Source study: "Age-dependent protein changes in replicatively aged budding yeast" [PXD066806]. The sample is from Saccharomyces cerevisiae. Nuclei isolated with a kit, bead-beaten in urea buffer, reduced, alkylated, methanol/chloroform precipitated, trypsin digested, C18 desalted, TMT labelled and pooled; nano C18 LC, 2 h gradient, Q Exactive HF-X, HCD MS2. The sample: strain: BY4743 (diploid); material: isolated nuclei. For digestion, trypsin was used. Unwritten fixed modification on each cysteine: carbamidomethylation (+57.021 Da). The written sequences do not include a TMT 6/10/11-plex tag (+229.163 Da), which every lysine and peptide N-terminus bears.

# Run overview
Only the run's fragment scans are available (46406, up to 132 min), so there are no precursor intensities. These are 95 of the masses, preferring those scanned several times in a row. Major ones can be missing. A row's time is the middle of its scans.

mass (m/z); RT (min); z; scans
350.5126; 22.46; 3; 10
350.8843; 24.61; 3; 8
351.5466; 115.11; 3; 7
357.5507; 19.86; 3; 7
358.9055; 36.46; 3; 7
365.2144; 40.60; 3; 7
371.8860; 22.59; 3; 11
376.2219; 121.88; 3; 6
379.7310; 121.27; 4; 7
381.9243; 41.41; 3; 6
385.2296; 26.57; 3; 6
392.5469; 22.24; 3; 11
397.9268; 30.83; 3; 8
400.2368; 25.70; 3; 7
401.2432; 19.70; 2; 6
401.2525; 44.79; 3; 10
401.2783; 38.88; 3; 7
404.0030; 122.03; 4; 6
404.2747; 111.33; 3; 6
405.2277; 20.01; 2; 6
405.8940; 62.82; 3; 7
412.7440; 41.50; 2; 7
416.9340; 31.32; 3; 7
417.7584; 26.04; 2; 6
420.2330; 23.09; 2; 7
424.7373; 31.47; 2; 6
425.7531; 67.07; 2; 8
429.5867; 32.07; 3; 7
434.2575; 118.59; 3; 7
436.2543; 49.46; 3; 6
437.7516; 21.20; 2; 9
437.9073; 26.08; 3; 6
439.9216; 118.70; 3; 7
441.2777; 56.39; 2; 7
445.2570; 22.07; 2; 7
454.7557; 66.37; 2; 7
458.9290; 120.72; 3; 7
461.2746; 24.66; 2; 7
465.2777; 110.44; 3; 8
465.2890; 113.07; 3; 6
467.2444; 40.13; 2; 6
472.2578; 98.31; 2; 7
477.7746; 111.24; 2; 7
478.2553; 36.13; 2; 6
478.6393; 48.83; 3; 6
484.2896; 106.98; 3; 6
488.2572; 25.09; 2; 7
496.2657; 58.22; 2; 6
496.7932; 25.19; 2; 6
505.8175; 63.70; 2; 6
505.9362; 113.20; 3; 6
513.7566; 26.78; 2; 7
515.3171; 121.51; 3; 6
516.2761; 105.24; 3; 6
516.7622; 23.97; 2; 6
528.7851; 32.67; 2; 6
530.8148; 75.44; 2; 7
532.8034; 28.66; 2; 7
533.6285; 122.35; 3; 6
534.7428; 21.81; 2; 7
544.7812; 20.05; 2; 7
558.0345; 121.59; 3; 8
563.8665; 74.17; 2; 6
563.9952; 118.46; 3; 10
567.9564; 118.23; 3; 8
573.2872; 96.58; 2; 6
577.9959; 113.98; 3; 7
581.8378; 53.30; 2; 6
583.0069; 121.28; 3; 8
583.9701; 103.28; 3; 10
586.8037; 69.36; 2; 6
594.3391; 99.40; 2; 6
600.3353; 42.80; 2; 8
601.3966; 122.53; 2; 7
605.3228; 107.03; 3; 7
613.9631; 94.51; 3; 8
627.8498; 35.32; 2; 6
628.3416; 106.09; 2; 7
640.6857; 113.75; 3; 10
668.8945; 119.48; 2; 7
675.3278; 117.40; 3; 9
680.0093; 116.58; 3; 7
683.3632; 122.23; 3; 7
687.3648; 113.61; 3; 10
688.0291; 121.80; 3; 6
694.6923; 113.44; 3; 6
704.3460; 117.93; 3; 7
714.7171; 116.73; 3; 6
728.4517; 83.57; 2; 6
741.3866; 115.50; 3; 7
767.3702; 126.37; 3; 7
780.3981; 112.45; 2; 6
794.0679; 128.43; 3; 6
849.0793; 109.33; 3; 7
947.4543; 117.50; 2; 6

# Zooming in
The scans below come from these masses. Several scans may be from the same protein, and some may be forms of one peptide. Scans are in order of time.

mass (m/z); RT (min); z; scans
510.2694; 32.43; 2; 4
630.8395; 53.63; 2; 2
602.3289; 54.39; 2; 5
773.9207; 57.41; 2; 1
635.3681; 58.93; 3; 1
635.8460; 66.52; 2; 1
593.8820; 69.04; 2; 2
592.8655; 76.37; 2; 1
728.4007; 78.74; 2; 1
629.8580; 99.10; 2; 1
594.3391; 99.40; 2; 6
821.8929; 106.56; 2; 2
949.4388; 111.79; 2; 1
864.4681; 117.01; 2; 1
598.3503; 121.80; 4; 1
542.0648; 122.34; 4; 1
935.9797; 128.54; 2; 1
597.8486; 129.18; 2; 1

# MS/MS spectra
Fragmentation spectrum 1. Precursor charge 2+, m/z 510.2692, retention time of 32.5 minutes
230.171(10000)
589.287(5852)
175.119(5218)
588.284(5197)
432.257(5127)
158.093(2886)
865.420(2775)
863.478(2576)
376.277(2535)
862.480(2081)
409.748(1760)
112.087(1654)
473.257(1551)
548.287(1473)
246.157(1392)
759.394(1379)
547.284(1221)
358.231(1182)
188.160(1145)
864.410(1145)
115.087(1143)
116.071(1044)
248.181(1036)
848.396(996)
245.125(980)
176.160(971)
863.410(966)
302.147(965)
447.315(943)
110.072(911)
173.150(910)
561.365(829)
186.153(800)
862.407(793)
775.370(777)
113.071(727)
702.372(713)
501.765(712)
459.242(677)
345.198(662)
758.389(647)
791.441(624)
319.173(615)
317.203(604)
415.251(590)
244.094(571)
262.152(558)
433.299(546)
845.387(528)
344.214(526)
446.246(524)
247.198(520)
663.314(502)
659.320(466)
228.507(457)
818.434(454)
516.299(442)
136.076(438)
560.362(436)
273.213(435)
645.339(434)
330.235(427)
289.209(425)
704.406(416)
Top hit: QDDIGSR
Match confidence: 99%
Source protein: Nucleolar protein 56 (NOP56, Q12460)
Assigned peaks: 112.087 is R-NH3 immonium; 158.093 is y1-NH3; 175.119 is y1; 230.171 is cleaved tag; 245.125 is y2-NH3; 262.152 is y2; 302.147 is y3-NH3; 319.173 is y3; 330.235 is a1; 358.231 is b1; 432.257 is y4; 473.257 is b2; 547.284 is y5; 588.284 is b3; 758.389 is b5

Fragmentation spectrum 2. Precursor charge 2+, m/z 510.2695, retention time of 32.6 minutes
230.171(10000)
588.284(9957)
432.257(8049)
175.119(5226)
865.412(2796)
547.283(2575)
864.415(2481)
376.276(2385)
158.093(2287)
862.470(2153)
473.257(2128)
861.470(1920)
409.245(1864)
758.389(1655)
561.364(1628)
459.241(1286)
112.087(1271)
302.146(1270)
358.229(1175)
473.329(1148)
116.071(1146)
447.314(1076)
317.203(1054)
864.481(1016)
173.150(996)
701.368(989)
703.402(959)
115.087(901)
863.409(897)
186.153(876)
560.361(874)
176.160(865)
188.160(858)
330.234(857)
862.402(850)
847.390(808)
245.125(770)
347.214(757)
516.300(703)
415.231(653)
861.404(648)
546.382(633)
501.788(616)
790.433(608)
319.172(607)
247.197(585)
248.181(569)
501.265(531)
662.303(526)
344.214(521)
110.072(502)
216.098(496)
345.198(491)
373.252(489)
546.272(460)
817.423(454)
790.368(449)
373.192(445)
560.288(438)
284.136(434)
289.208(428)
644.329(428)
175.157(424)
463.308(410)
The same precursor as scan 1 and at about the same time. Shared peaks include that scan's b1, b2, b3, b5, y1, y3, y4 and y5.
Top hit: QDDIGSR
Match confidence: 99%
Source protein: Nucleolar protein 56 (NOP56, Q12460)
Assigned peaks: 112.087 is R-NH3 immonium; 158.093 is y1-NH3; 175.119 is y1; 230.171 is cleaved tag; 245.125 is y2-NH3; 302.146 is y3-NH3; 319.172 is y3; 330.234 is a1; 358.229 is b1; 415.231 is y4-NH3; 432.257 is y4; 473.257 is b2; 501.265 is prec-H2O(2+); 547.283 is y5; 560.288 is a3; 588.284 is b3; 701.368 is b4; 758.389 is b5

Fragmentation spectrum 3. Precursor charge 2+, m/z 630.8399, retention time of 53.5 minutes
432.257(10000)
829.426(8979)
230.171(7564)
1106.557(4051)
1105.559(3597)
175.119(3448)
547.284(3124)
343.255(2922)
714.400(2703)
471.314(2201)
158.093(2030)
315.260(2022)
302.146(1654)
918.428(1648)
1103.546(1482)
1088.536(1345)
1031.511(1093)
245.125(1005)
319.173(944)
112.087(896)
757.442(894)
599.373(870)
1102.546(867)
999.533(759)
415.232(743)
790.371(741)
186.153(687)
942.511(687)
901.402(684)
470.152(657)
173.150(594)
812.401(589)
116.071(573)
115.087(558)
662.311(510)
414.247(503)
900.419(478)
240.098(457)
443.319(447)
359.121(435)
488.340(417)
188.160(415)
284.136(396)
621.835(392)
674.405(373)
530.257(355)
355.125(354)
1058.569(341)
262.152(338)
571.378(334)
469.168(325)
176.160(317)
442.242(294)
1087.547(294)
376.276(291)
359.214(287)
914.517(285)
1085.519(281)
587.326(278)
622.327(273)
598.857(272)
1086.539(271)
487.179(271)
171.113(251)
Compared with scan 2, the neutral mass is about 241.14 Da heavier. Shared peaks include scan 2's y1, y3, y4 and y5. Shifted by that mass: scan 2's b1 to 599.373 (b3 here), b2 to 714.400 (b4 here), b3 to 829.426 (b5 here), b4 to 942.511 (b6 here), b5 to 999.533 (b7 here).
Top hit: LQQDDIGSR
Match confidence: 99%
Source protein: Nucleolar protein 56 (NOP56, Q12460)
Assigned peaks: 112.087 is R-NH3 immonium; 158.093 is y1-NH3; 171.113 is internal IG; 175.119 is y1; 230.171 is cleaved tag; 245.125 is y2-NH3; 262.152 is y2; 302.146 is y3-NH3; 315.260 is a1; 319.173 is y3; 343.255 is b1; 359.121 is internal QDD; 414.247 is y4-H2O; 415.232 is y4-NH3; 432.257 is y4; 443.319 is a2; 471.314 is b2; 487.179 is internal QQDD; 530.257 is y5-NH3; 547.284 is y5; 571.378 is a3; 599.373 is b3; 621.835 is prec-H2O(2+); 622.327 is prec-NH3(2+); 662.311 is y6; 714.400 is b4; 790.371 is y7; 812.401 is b5-NH3; 829.426 is b5; 900.419 is y8-H2O; 901.402 is y8-NH3; 914.517 is a6; 918.428 is y8; 942.511 is b6; 999.533 is b7

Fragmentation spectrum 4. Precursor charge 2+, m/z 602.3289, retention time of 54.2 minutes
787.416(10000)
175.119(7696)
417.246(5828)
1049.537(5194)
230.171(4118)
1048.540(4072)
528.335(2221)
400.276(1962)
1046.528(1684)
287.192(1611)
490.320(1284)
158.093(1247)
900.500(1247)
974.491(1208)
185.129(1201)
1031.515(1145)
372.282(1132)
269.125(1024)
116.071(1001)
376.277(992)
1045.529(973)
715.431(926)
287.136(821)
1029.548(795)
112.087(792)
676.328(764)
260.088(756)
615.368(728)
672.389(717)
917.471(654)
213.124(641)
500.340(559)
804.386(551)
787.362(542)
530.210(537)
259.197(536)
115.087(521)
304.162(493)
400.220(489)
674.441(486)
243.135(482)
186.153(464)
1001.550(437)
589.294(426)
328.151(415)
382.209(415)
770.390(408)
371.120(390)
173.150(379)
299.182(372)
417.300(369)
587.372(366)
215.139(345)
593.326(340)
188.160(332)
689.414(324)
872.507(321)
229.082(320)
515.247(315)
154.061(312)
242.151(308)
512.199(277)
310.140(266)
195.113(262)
Top hit: GLQSGDLER
Match confidence: 99%
Source protein: Nucleolar protein 56 (NOP56, Q12460)
Assigned peaks: 112.087 is R-NH3 immonium; 158.093 is y1-NH3; 175.119 is y1; 215.139 is internal LE-CO; 230.171 is cleaved tag; 242.151 is internal LQ; 243.135 is internal LE; 259.197 is a1; 260.088 is internal SGD; 287.136 is y2-NH3; 287.192 is b1; 304.162 is y2; 372.282 is a2; 400.220 is y3-NH3; 400.276 is b2; 417.246 is y3; 500.340 is a3; 515.247 is y4-NH3; 528.335 is b3; 587.372 is a4; 589.294 is y5; 593.326 is prec-H2O(2+); 615.368 is b4; 672.389 is b5; 676.328 is y6; 770.390 is b6-NH3; 787.362 is y7-NH3; 787.416 is b6; 804.386 is y7; 872.507 is a7; 900.500 is b7; 917.471 is y8; 1001.550 is a8; 1029.548 is b8

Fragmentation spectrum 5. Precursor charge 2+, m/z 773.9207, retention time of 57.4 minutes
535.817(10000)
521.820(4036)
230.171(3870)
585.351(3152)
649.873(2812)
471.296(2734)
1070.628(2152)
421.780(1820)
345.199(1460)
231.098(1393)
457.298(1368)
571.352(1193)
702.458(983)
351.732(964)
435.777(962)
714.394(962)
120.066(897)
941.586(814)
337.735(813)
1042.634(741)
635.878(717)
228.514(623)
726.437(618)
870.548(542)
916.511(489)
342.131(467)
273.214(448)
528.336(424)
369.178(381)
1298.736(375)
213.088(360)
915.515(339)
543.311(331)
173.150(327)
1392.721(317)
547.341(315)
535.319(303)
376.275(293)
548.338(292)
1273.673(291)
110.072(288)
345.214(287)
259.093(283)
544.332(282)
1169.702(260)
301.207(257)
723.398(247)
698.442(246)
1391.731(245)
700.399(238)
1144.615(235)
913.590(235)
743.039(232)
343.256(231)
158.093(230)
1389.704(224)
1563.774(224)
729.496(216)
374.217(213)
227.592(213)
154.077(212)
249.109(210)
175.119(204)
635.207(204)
Top hit: DKPAAEVEET
Match confidence: 99%
Source protein: Nucleolar protein 56 (NOP56, Q12460)
Assigned peaks: 120.066 is y1; 230.171 is cleaved tag; 231.098 is y2-H2O; 249.109 is y2; 259.093 is internal EE; 345.199 is b1; 369.178 is internal PAAE; 471.296 is b5(2+); 535.817 is b6(2+); 585.351 is b7(2+); 649.873 is b8(2+); 702.458 is b2; 714.394 is b9(2+); 870.548 is b4; 913.590 is a5; 941.586 is b5; 1042.634 is a6; 1070.628 is b6; 1169.702 is b7; 1298.736 is b8

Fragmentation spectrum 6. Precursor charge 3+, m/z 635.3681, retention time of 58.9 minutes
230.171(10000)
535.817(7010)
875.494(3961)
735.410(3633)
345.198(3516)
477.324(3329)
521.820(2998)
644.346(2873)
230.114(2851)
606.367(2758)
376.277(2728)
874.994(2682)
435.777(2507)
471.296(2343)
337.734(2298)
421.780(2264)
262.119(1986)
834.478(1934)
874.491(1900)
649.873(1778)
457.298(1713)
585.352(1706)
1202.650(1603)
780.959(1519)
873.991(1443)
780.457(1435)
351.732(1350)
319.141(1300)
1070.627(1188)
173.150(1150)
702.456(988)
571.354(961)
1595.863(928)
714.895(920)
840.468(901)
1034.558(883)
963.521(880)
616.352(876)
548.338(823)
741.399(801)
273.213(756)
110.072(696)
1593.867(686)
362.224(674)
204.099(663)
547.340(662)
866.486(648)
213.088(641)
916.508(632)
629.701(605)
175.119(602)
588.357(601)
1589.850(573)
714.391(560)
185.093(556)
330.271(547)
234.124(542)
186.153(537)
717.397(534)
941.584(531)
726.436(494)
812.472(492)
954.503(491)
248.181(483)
Relative to scan 5, the neutral mass is about 357.26 Da heavier. The peaks in common include that scan's b2, b5, b5(2+), b6, b6(2+), b7(2+), b8(2+) and b9(2+). Moved by the same mass: scan 5's y1 to 477.324 (y2 here), y2 to 606.367 (y3 here).
Top hit: DKPAAEVEETK
Match confidence: 99%
Source protein: Nucleolar protein 56 (NOP56, Q12460)
Assigned peaks: 230.171 is cleaved tag; 345.198 is b1; 351.732 is b2(2+); 376.277 is y1; 435.777 is b4(2+); 471.296 is b5(2+); 477.324 is y2; 535.817 is b6(2+); 585.352 is b7(2+); 588.357 is y3-H2O; 606.367 is y3; 629.701 is prec-NH3(3+); 649.873 is b8(2+); 702.456 is b2; 714.391 is b9(2+); 714.895 is b9(2+) isotope; 717.397 is y4-H2O; 735.410 is y4; 780.457 is y10(2+); 780.959 is y10(2+) isotope; 834.478 is y5; 941.584 is b5; 963.521 is y6; 1034.558 is y7; 1070.627 is b6; 1202.650 is y9

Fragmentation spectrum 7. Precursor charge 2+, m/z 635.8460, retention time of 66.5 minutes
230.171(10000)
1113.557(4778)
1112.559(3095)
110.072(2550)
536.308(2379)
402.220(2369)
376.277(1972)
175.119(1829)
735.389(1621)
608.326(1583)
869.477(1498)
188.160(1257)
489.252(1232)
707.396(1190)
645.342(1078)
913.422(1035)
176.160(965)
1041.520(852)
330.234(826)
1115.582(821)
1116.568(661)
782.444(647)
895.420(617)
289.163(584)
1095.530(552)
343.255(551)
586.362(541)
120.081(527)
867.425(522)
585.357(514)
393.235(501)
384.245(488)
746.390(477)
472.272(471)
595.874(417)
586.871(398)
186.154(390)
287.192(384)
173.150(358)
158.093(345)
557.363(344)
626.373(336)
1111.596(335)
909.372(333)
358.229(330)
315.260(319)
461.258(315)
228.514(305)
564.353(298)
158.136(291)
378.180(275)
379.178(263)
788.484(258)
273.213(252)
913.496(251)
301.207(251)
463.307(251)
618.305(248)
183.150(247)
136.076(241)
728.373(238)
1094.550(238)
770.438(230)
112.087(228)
Top hit: GDSFVCK
Match confidence: 95%
Source protein: Cell wall protein ECM33 (ECM33, P38248)
Assigned peaks: 120.081 is F immonium; 230.171 is cleaved tag; 287.192 is b1; 376.277 is y1; 402.220 is b2; 461.258 is a3; 489.252 is b3; 536.308 is y2; 618.305 is b4-H2O; 707.396 is a5; 735.389 is b5; 782.444 is y4; 867.425 is a6; 869.477 is y5; 895.420 is b6

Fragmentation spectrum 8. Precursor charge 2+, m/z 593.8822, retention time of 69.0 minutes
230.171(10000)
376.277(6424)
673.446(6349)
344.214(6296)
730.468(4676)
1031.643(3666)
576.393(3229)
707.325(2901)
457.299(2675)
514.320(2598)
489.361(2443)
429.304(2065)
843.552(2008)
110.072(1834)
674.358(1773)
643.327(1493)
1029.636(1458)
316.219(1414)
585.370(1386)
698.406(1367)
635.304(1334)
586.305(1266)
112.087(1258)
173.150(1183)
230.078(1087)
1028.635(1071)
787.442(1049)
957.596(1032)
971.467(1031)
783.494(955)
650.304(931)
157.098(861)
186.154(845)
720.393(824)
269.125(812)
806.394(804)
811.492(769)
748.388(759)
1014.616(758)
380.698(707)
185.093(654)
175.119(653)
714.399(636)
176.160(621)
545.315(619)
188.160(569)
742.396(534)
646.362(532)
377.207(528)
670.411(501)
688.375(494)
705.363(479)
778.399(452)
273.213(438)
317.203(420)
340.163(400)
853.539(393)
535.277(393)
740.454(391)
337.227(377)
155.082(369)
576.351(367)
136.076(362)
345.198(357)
Top hit: NLGPSIK
Match confidence: 99%
Source protein: Nucleolar protein 56 (NOP56, Q12460)
Assigned peaks: 155.082 is internal GP; 157.098 is internal PS-CO; 185.093 is internal PS; 230.171 is cleaved tag; 316.219 is a1; 337.227 is y4(2+); 344.214 is b1; 376.277 is y1; 429.304 is a2; 457.299 is b2; 489.361 is y2; 514.320 is b3; 576.393 is y3; 585.370 is prec-NH3(2+); 670.411 is a5; 673.446 is y4; 698.406 is b5; 730.468 is y5; 783.494 is a6; 811.492 is b6; 843.552 is y6

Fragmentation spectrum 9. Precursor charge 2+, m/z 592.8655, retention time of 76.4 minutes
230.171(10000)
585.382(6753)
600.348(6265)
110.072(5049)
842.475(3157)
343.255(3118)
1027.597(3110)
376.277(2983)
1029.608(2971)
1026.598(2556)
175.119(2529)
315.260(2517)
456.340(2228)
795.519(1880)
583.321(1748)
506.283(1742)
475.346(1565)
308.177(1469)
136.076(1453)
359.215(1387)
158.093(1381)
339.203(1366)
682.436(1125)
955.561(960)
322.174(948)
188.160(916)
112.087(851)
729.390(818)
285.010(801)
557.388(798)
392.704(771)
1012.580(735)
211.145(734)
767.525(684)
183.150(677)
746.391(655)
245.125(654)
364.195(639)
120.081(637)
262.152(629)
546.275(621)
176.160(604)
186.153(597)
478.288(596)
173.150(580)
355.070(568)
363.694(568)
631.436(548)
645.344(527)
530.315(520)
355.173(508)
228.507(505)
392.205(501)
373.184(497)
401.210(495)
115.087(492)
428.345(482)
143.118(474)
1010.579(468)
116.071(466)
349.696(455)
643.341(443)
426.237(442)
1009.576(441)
Top hit: IIEPLQSR
Match confidence: 99%
Source protein: Replication factor C subunit 4 (RFC4, P40339)
Assigned peaks: 112.087 is R-NH3 immonium; 158.093 is y1-NH3; 175.119 is y1; 230.171 is cleaved tag; 245.125 is y2-NH3; 262.152 is y2; 315.260 is a1; 339.203 is internal PLQ; 343.255 is b1; 373.184 is y3-NH3; 426.237 is internal PLQS; 428.345 is a2; 456.340 is b2; 557.388 is a3; 583.321 is y5-NH3; 585.382 is b3; 600.348 is y5; 682.436 is b4; 729.390 is y6; 767.525 is a5; 795.519 is b5; 842.475 is y7

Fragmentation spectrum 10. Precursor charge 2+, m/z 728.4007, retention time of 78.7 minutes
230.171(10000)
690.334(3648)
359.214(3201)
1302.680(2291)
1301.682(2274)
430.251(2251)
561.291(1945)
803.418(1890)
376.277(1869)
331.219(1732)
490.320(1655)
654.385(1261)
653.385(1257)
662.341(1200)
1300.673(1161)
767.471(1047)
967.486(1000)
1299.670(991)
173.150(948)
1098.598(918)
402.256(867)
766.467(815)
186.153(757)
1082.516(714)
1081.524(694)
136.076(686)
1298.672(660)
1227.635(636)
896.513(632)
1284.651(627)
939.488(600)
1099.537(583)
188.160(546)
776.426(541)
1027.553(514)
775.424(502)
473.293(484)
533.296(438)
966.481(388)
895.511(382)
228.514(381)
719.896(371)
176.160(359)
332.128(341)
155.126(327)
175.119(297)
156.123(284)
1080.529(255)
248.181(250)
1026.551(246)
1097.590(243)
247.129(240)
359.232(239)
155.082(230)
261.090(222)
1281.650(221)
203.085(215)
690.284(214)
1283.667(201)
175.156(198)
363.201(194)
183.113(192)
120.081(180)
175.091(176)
Top hit: EAMELYNK
Match confidence: 99%
Source protein: Nucleolar protein 56 (NOP56, Q12460)
Assigned peaks: 136.076 is Y immonium; 175.091 is internal AM-CO; 203.085 is internal AM; 230.171 is cleaved tag; 261.090 is internal ME; 331.219 is a1; 332.128 is internal AME; 359.214 is b1; 376.277 is y1; 402.256 is a2; 430.251 is b2; 473.293 is y2-NH3; 490.320 is y2; 533.296 is a3; 561.291 is b3; 653.385 is y3; 662.341 is a4; 690.334 is b4; 766.467 is y4; 775.424 is a5; 803.418 is b5; 895.511 is y5; 966.481 is b6; 1026.551 is y6; 1080.529 is b7; 1097.590 is y7

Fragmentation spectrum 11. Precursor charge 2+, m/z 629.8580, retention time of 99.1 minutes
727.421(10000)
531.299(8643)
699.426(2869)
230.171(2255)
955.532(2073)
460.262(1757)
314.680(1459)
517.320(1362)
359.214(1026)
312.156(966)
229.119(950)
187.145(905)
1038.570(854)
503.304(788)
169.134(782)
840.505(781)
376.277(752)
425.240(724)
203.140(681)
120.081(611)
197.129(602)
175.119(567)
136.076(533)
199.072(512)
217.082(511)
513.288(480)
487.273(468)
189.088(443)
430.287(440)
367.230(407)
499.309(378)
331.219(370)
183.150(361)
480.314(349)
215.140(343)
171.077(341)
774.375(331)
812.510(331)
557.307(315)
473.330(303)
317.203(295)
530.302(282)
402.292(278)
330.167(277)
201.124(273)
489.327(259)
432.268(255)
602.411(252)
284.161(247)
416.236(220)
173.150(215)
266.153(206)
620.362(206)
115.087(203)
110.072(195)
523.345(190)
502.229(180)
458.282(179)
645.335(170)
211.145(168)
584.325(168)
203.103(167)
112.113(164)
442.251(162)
Top hit: ETAPVIDTLA
Match confidence: 99%
Source protein: Large ribosomal subunit protein uL15 (RPL28, P02406)
Assigned peaks: 169.134 is internal PV-CO; 187.145 is internal TL-CO; 189.088 is internal DT-CO; 197.129 is internal PV; 199.072 is internal DT-H2O; 201.124 is internal ID-CO; 203.140 is y2; 215.140 is internal TL; 217.082 is internal DT; 229.119 is internal ID; 230.171 is cleaved tag; 312.156 is internal IDT-H2O; 330.167 is internal IDT; 331.219 is a1; 359.214 is b1; 425.240 is internal PVID; 432.268 is a2; 442.251 is b2-H2O; 460.262 is b2; 503.304 is a3; 513.288 is b3-H2O; 531.299 is b3; 699.426 is a5; 727.421 is b5; 812.510 is a6; 840.505 is b6; 955.532 is b7; 1038.570 is b8-H2O

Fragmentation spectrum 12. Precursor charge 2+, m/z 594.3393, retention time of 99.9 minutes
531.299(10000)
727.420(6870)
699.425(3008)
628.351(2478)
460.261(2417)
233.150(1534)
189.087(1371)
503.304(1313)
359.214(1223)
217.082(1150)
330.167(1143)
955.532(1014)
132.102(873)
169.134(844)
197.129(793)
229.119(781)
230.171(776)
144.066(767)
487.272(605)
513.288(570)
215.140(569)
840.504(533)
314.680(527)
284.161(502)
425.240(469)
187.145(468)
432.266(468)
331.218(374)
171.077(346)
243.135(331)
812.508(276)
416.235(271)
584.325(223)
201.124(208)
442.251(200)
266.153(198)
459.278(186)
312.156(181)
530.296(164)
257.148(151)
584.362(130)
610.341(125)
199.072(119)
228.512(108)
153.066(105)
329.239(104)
Against scan 11, this peptide measures about 71.04 Da lighter. The peaks in common include that scan's b1, b2, b3, b5, b6 and b7. Moved by the same mass: scan 11's y2 to 132.102 (y1 here).
Top hit: ETAPVIDTL
Match confidence: 99%
Source protein: Large ribosomal subunit protein uL15 (RPL28, P02406)
Assigned peaks: 132.102 is y1; 169.134 is internal PV-CO; 189.087 is internal DT-CO; 197.129 is internal PV; 199.072 is internal DT-H2O; 201.124 is internal ID-CO; 215.140 is y2-H2O; 217.082 is internal DT; 229.119 is internal ID; 230.171 is cleaved tag; 233.150 is y2; 330.167 is y3-H2O; 331.218 is a1; 359.214 is b1; 425.240 is internal PVID; 432.266 is a2; 442.251 is b2-H2O; 460.261 is b2; 503.304 is a3; 513.288 is b3-H2O; 531.299 is b3; 610.341 is b4-H2O; 628.351 is b4; 699.425 is a5; 727.420 is b5; 812.508 is a6; 840.504 is b6; 955.532 is b7

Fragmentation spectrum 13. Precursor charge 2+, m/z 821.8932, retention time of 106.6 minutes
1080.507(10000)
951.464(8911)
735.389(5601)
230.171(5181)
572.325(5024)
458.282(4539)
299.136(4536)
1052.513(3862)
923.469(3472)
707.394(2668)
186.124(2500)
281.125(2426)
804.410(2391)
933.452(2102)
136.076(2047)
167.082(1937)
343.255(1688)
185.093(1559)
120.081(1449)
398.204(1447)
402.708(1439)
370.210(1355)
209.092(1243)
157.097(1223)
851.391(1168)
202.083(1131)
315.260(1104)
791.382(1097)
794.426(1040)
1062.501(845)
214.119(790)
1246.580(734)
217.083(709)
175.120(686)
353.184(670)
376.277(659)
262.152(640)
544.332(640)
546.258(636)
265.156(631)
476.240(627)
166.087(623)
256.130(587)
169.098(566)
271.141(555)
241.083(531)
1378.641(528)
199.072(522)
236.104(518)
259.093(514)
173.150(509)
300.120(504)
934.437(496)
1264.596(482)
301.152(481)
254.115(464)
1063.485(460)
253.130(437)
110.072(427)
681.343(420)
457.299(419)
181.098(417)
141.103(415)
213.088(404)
Top hit: IDNYSEEPSNVF
Match confidence: 99%
Source protein: Nucleolar protein 56 (NOP56, Q12460)
Assigned peaks: 120.081 is F immonium; 136.076 is Y immonium; 157.097 is internal PS-CO; 166.087 is y1; 167.082 is internal PS-H2O; 185.093 is internal PS; 186.124 is internal NV-CO; 199.072 is internal SE-H2O; 202.083 is internal SN; 214.119 is internal NV; 217.083 is internal SE; 230.171 is cleaved tag; 241.083 is internal EE-H2O; 259.093 is internal EE; 265.156 is y2; 281.125 is internal PSN-H2O; 299.136 is internal PSN; 301.152 is internal SNV; 315.260 is a1; 343.255 is b1; 398.204 is internal PSNV; 458.282 is b2; 544.332 is a3; 546.258 is y5-NH3; 572.325 is b3; 707.394 is a4; 735.389 is b4; 804.410 is b5-H2O; 923.469 is a6; 933.452 is b6-H2O; 934.437 is b6-NH3; 951.464 is b6; 1052.513 is a7; 1062.501 is b7-H2O; 1063.485 is b7-NH3; 1080.507 is b7; 1246.580 is b9-H2O; 1264.596 is b9; 1378.641 is b10

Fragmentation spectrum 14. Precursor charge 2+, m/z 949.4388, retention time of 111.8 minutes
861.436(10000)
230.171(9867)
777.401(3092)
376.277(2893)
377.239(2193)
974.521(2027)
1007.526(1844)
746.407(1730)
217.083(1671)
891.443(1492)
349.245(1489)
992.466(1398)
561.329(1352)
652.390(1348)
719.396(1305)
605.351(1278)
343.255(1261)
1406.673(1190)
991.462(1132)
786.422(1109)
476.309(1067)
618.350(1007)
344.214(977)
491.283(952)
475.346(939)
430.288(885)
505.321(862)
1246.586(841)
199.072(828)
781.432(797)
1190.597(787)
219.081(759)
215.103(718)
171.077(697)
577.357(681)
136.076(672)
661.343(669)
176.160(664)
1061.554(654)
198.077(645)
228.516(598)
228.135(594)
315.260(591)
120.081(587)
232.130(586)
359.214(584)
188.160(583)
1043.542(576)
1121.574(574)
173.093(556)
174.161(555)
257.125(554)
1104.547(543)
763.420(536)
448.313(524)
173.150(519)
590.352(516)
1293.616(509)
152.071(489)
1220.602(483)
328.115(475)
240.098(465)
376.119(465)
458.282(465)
Top hit: ISMGQDISETDMENV
Match confidence: 99%
Source protein: Nucleolar protein 56 (NOP56, Q12460)
Assigned peaks: 215.103 is y2-NH3; 230.171 is cleaved tag; 232.130 is y2; 315.260 is a1; 343.255 is b1; 376.119 is internal DME; 430.288 is b2; 561.329 is b3; 590.352 is a4; 618.350 is b4; 746.407 is b5; 861.436 is b6; 974.521 is b7; 1043.542 is b8-H2O; 1061.554 is b8; 1190.597 is b9; 1406.673 is b11

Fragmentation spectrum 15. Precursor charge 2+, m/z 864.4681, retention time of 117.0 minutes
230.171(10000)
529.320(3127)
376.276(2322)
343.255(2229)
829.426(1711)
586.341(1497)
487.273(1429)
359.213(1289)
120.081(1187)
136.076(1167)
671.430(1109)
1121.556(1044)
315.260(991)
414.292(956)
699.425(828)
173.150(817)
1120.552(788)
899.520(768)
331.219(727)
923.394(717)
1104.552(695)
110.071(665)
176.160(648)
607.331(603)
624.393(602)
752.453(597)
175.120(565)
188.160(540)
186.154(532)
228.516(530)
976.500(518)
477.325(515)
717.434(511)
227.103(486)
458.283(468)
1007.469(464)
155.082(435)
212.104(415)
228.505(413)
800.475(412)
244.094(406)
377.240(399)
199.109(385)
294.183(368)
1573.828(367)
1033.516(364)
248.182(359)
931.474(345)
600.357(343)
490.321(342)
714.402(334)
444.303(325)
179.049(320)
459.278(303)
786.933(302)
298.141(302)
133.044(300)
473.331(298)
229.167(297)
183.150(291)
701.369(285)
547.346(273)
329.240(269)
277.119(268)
Top hit: EQINDFGAFTK
Match confidence: 99%
Source protein: Nucleolar protein 56 (NOP56, Q12460)
Assigned peaks: 120.081 is F immonium; 230.171 is cleaved tag; 331.219 is a1; 359.213 is b1; 376.276 is y1; 459.278 is a2; 477.325 is y2; 487.273 is b2; 600.357 is b3; 624.393 is y3; 714.402 is b4; 752.453 is y5; 829.426 is b5; 899.520 is y6; 976.500 is b6; 1033.516 is b7; 1104.552 is b8

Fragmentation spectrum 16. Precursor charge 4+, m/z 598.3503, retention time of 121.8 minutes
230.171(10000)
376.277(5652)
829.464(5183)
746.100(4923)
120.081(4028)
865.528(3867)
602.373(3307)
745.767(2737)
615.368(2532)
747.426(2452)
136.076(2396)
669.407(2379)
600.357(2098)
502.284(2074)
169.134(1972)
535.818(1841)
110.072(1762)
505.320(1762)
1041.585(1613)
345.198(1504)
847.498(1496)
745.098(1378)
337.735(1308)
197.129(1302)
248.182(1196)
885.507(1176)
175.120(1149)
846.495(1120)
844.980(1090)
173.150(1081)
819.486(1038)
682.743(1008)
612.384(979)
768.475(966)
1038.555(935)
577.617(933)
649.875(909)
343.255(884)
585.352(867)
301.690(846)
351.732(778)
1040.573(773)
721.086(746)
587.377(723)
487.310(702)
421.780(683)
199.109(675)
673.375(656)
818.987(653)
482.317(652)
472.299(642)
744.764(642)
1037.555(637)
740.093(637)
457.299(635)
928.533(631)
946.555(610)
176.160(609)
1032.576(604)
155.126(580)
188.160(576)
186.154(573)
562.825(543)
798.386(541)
Against scan 6, this peptide measures about 486.29 Da heavier. The peaks in common include scan 6's b1, b2(2+), b6(2+), b7(2+), b8(2+) and y1.
Top hit: DKPAAEVEETKEK
Match confidence: 99%
Source protein: Nucleolar protein 56 (NOP56, Q12460)
Assigned peaks: 230.171 is cleaved tag; 345.198 is b1; 351.732 is b2(2+); 376.277 is y1; 482.317 is y4(2+); 487.310 is y2-H2O; 505.320 is y2; 535.818 is b6(2+); 585.352 is b7(2+); 649.875 is b8(2+); 682.743 is y12(3+); 844.980 is y11(2+)

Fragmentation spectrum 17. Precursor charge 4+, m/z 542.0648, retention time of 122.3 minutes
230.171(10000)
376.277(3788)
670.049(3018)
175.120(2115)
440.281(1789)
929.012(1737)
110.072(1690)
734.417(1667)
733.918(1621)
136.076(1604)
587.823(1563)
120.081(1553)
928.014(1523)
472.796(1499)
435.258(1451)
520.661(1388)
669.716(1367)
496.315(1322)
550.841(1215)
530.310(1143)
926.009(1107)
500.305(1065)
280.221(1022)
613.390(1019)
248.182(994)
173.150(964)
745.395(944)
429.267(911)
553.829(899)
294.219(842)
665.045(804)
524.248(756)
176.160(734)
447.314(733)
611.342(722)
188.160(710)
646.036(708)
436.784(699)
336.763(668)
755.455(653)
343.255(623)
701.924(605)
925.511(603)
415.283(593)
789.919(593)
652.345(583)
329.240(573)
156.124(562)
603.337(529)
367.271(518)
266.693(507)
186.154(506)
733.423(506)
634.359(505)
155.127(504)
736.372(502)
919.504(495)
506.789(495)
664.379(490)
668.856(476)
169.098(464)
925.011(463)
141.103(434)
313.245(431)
Top hit: KLEDDDEEKK
Match confidence: 99%
Source protein: Nucleolar protein 56 (NOP56, Q12460)
Assigned peaks: 230.171 is cleaved tag; 294.219 is b1(2+); 367.271 is y2(2+); 376.277 is y1; 415.283 is b3(2+); 472.796 is b4(2+); 496.315 is y4(2+); 530.310 is b5(2+); 553.829 is y5(2+); 587.823 is b6(2+); 611.342 is y6(2+); 652.345 is b7(2+); 668.856 is y7(2+); 789.919 is y9(2+)

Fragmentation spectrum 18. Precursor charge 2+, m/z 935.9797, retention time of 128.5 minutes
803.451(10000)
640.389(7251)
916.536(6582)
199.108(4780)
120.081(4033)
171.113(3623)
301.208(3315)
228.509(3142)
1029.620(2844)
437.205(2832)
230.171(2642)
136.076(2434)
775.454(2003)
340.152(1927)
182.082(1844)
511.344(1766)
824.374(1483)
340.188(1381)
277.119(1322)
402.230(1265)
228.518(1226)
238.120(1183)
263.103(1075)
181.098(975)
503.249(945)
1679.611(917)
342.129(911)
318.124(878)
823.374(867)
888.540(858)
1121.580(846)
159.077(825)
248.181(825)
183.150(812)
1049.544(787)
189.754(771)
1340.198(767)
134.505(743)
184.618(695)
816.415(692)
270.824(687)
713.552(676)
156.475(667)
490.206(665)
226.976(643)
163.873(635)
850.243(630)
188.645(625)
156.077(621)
Top hit: APIEYLLFEEPTGY
Match confidence: 99%
Source protein: Nucleolar protein 56 (NOP56, Q12460)
Assigned peaks: 120.081 is F immonium; 136.076 is Y immonium; 159.077 is internal TG; 171.113 is internal PT-CO; 181.098 is internal PT-H2O; 182.082 is y1; 199.108 is internal PT; 230.171 is cleaved tag; 277.119 is internal FE; 301.208 is b1; 340.152 is y3; 340.188 is internal PIE; 437.205 is y4; 503.249 is internal PIEY; 511.344 is b3; 640.389 is b4; 775.454 is a5; 803.451 is b5; 888.540 is a6; 916.536 is b6; 1029.620 is b7

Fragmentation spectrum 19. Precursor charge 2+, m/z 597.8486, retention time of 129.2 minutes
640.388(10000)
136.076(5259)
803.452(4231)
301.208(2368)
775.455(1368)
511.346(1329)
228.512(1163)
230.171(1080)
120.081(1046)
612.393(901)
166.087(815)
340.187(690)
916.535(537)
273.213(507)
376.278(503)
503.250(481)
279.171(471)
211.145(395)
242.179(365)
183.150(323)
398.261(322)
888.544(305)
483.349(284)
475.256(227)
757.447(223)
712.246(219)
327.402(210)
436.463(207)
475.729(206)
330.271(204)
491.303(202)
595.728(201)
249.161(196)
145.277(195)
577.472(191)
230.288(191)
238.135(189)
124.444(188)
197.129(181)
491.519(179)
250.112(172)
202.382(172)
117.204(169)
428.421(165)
Against scan 18, this peptide measures about 676.26 Da lighter. Shared peaks include that scan's b1, b3, b4, b5 and b6.
Top hit: APIEYLLF
Match confidence: 99%
Source protein: Nucleolar protein 56 (NOP56, Q12460)
Assigned peaks: 120.081 is F immonium; 136.076 is Y immonium; 166.087 is y1; 183.150 is internal PI-CO; 211.145 is internal PI; 230.171 is cleaved tag; 273.213 is a1; 279.171 is y2; 301.208 is b1; 340.187 is internal PIE; 398.261 is b2; 483.349 is a3; 503.250 is internal PIEY; 511.346 is b3; 612.393 is a4; 640.388 is b4; 775.455 is a5; 803.452 is b5; 888.544 is a6; 916.535 is b6

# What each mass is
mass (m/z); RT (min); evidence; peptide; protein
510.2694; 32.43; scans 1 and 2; QDDIGSR; NOP56
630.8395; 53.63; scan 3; LQQDDIGSR; NOP56
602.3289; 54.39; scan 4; GLQSGDLER; NOP56
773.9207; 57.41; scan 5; DKPAAEVEET; NOP56
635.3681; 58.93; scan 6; DKPAAEVEETK; NOP56
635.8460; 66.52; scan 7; GDSFVCK; ECM33
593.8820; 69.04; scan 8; NLGPSIK; NOP56
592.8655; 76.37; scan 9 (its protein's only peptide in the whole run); IIEPLQSR; RFC4 (rests on one peptide)
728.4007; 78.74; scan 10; EAMELYNK; NOP56
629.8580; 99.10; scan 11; ETAPVIDTLA; RPL28
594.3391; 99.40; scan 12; ETAPVIDTL; RPL28
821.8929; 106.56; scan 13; IDNYSEEPSNVF; NOP56
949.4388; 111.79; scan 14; ISMGQDISETDMENV; NOP56
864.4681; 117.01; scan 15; EQINDFGAFTK; NOP56
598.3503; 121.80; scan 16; DKPAAEVEETKEK; NOP56
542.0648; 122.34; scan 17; KLEDDDEEKK; NOP56
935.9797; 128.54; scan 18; APIEYLLFEEPTGY; NOP56
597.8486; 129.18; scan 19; APIEYLLF; NOP56

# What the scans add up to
- Scans 1, 2, 3, 4, 5, 6, 8, 10, 13, 14, 15, 16, 17, 18 and 19: 14 peptides of Nucleolar protein 56 (NOP56, Q12460). These scans cover residues 2-15, 22-30, 36-46, 104-110, 141-149, 257-271, 389-400, 430-450 and 457-466 of its 504 residues.
- Scans 11 and 12: 2 peptides of Large ribosomal subunit protein uL15 (RPL28, P02406). These scans cover residues 97-106 of its 149 residues.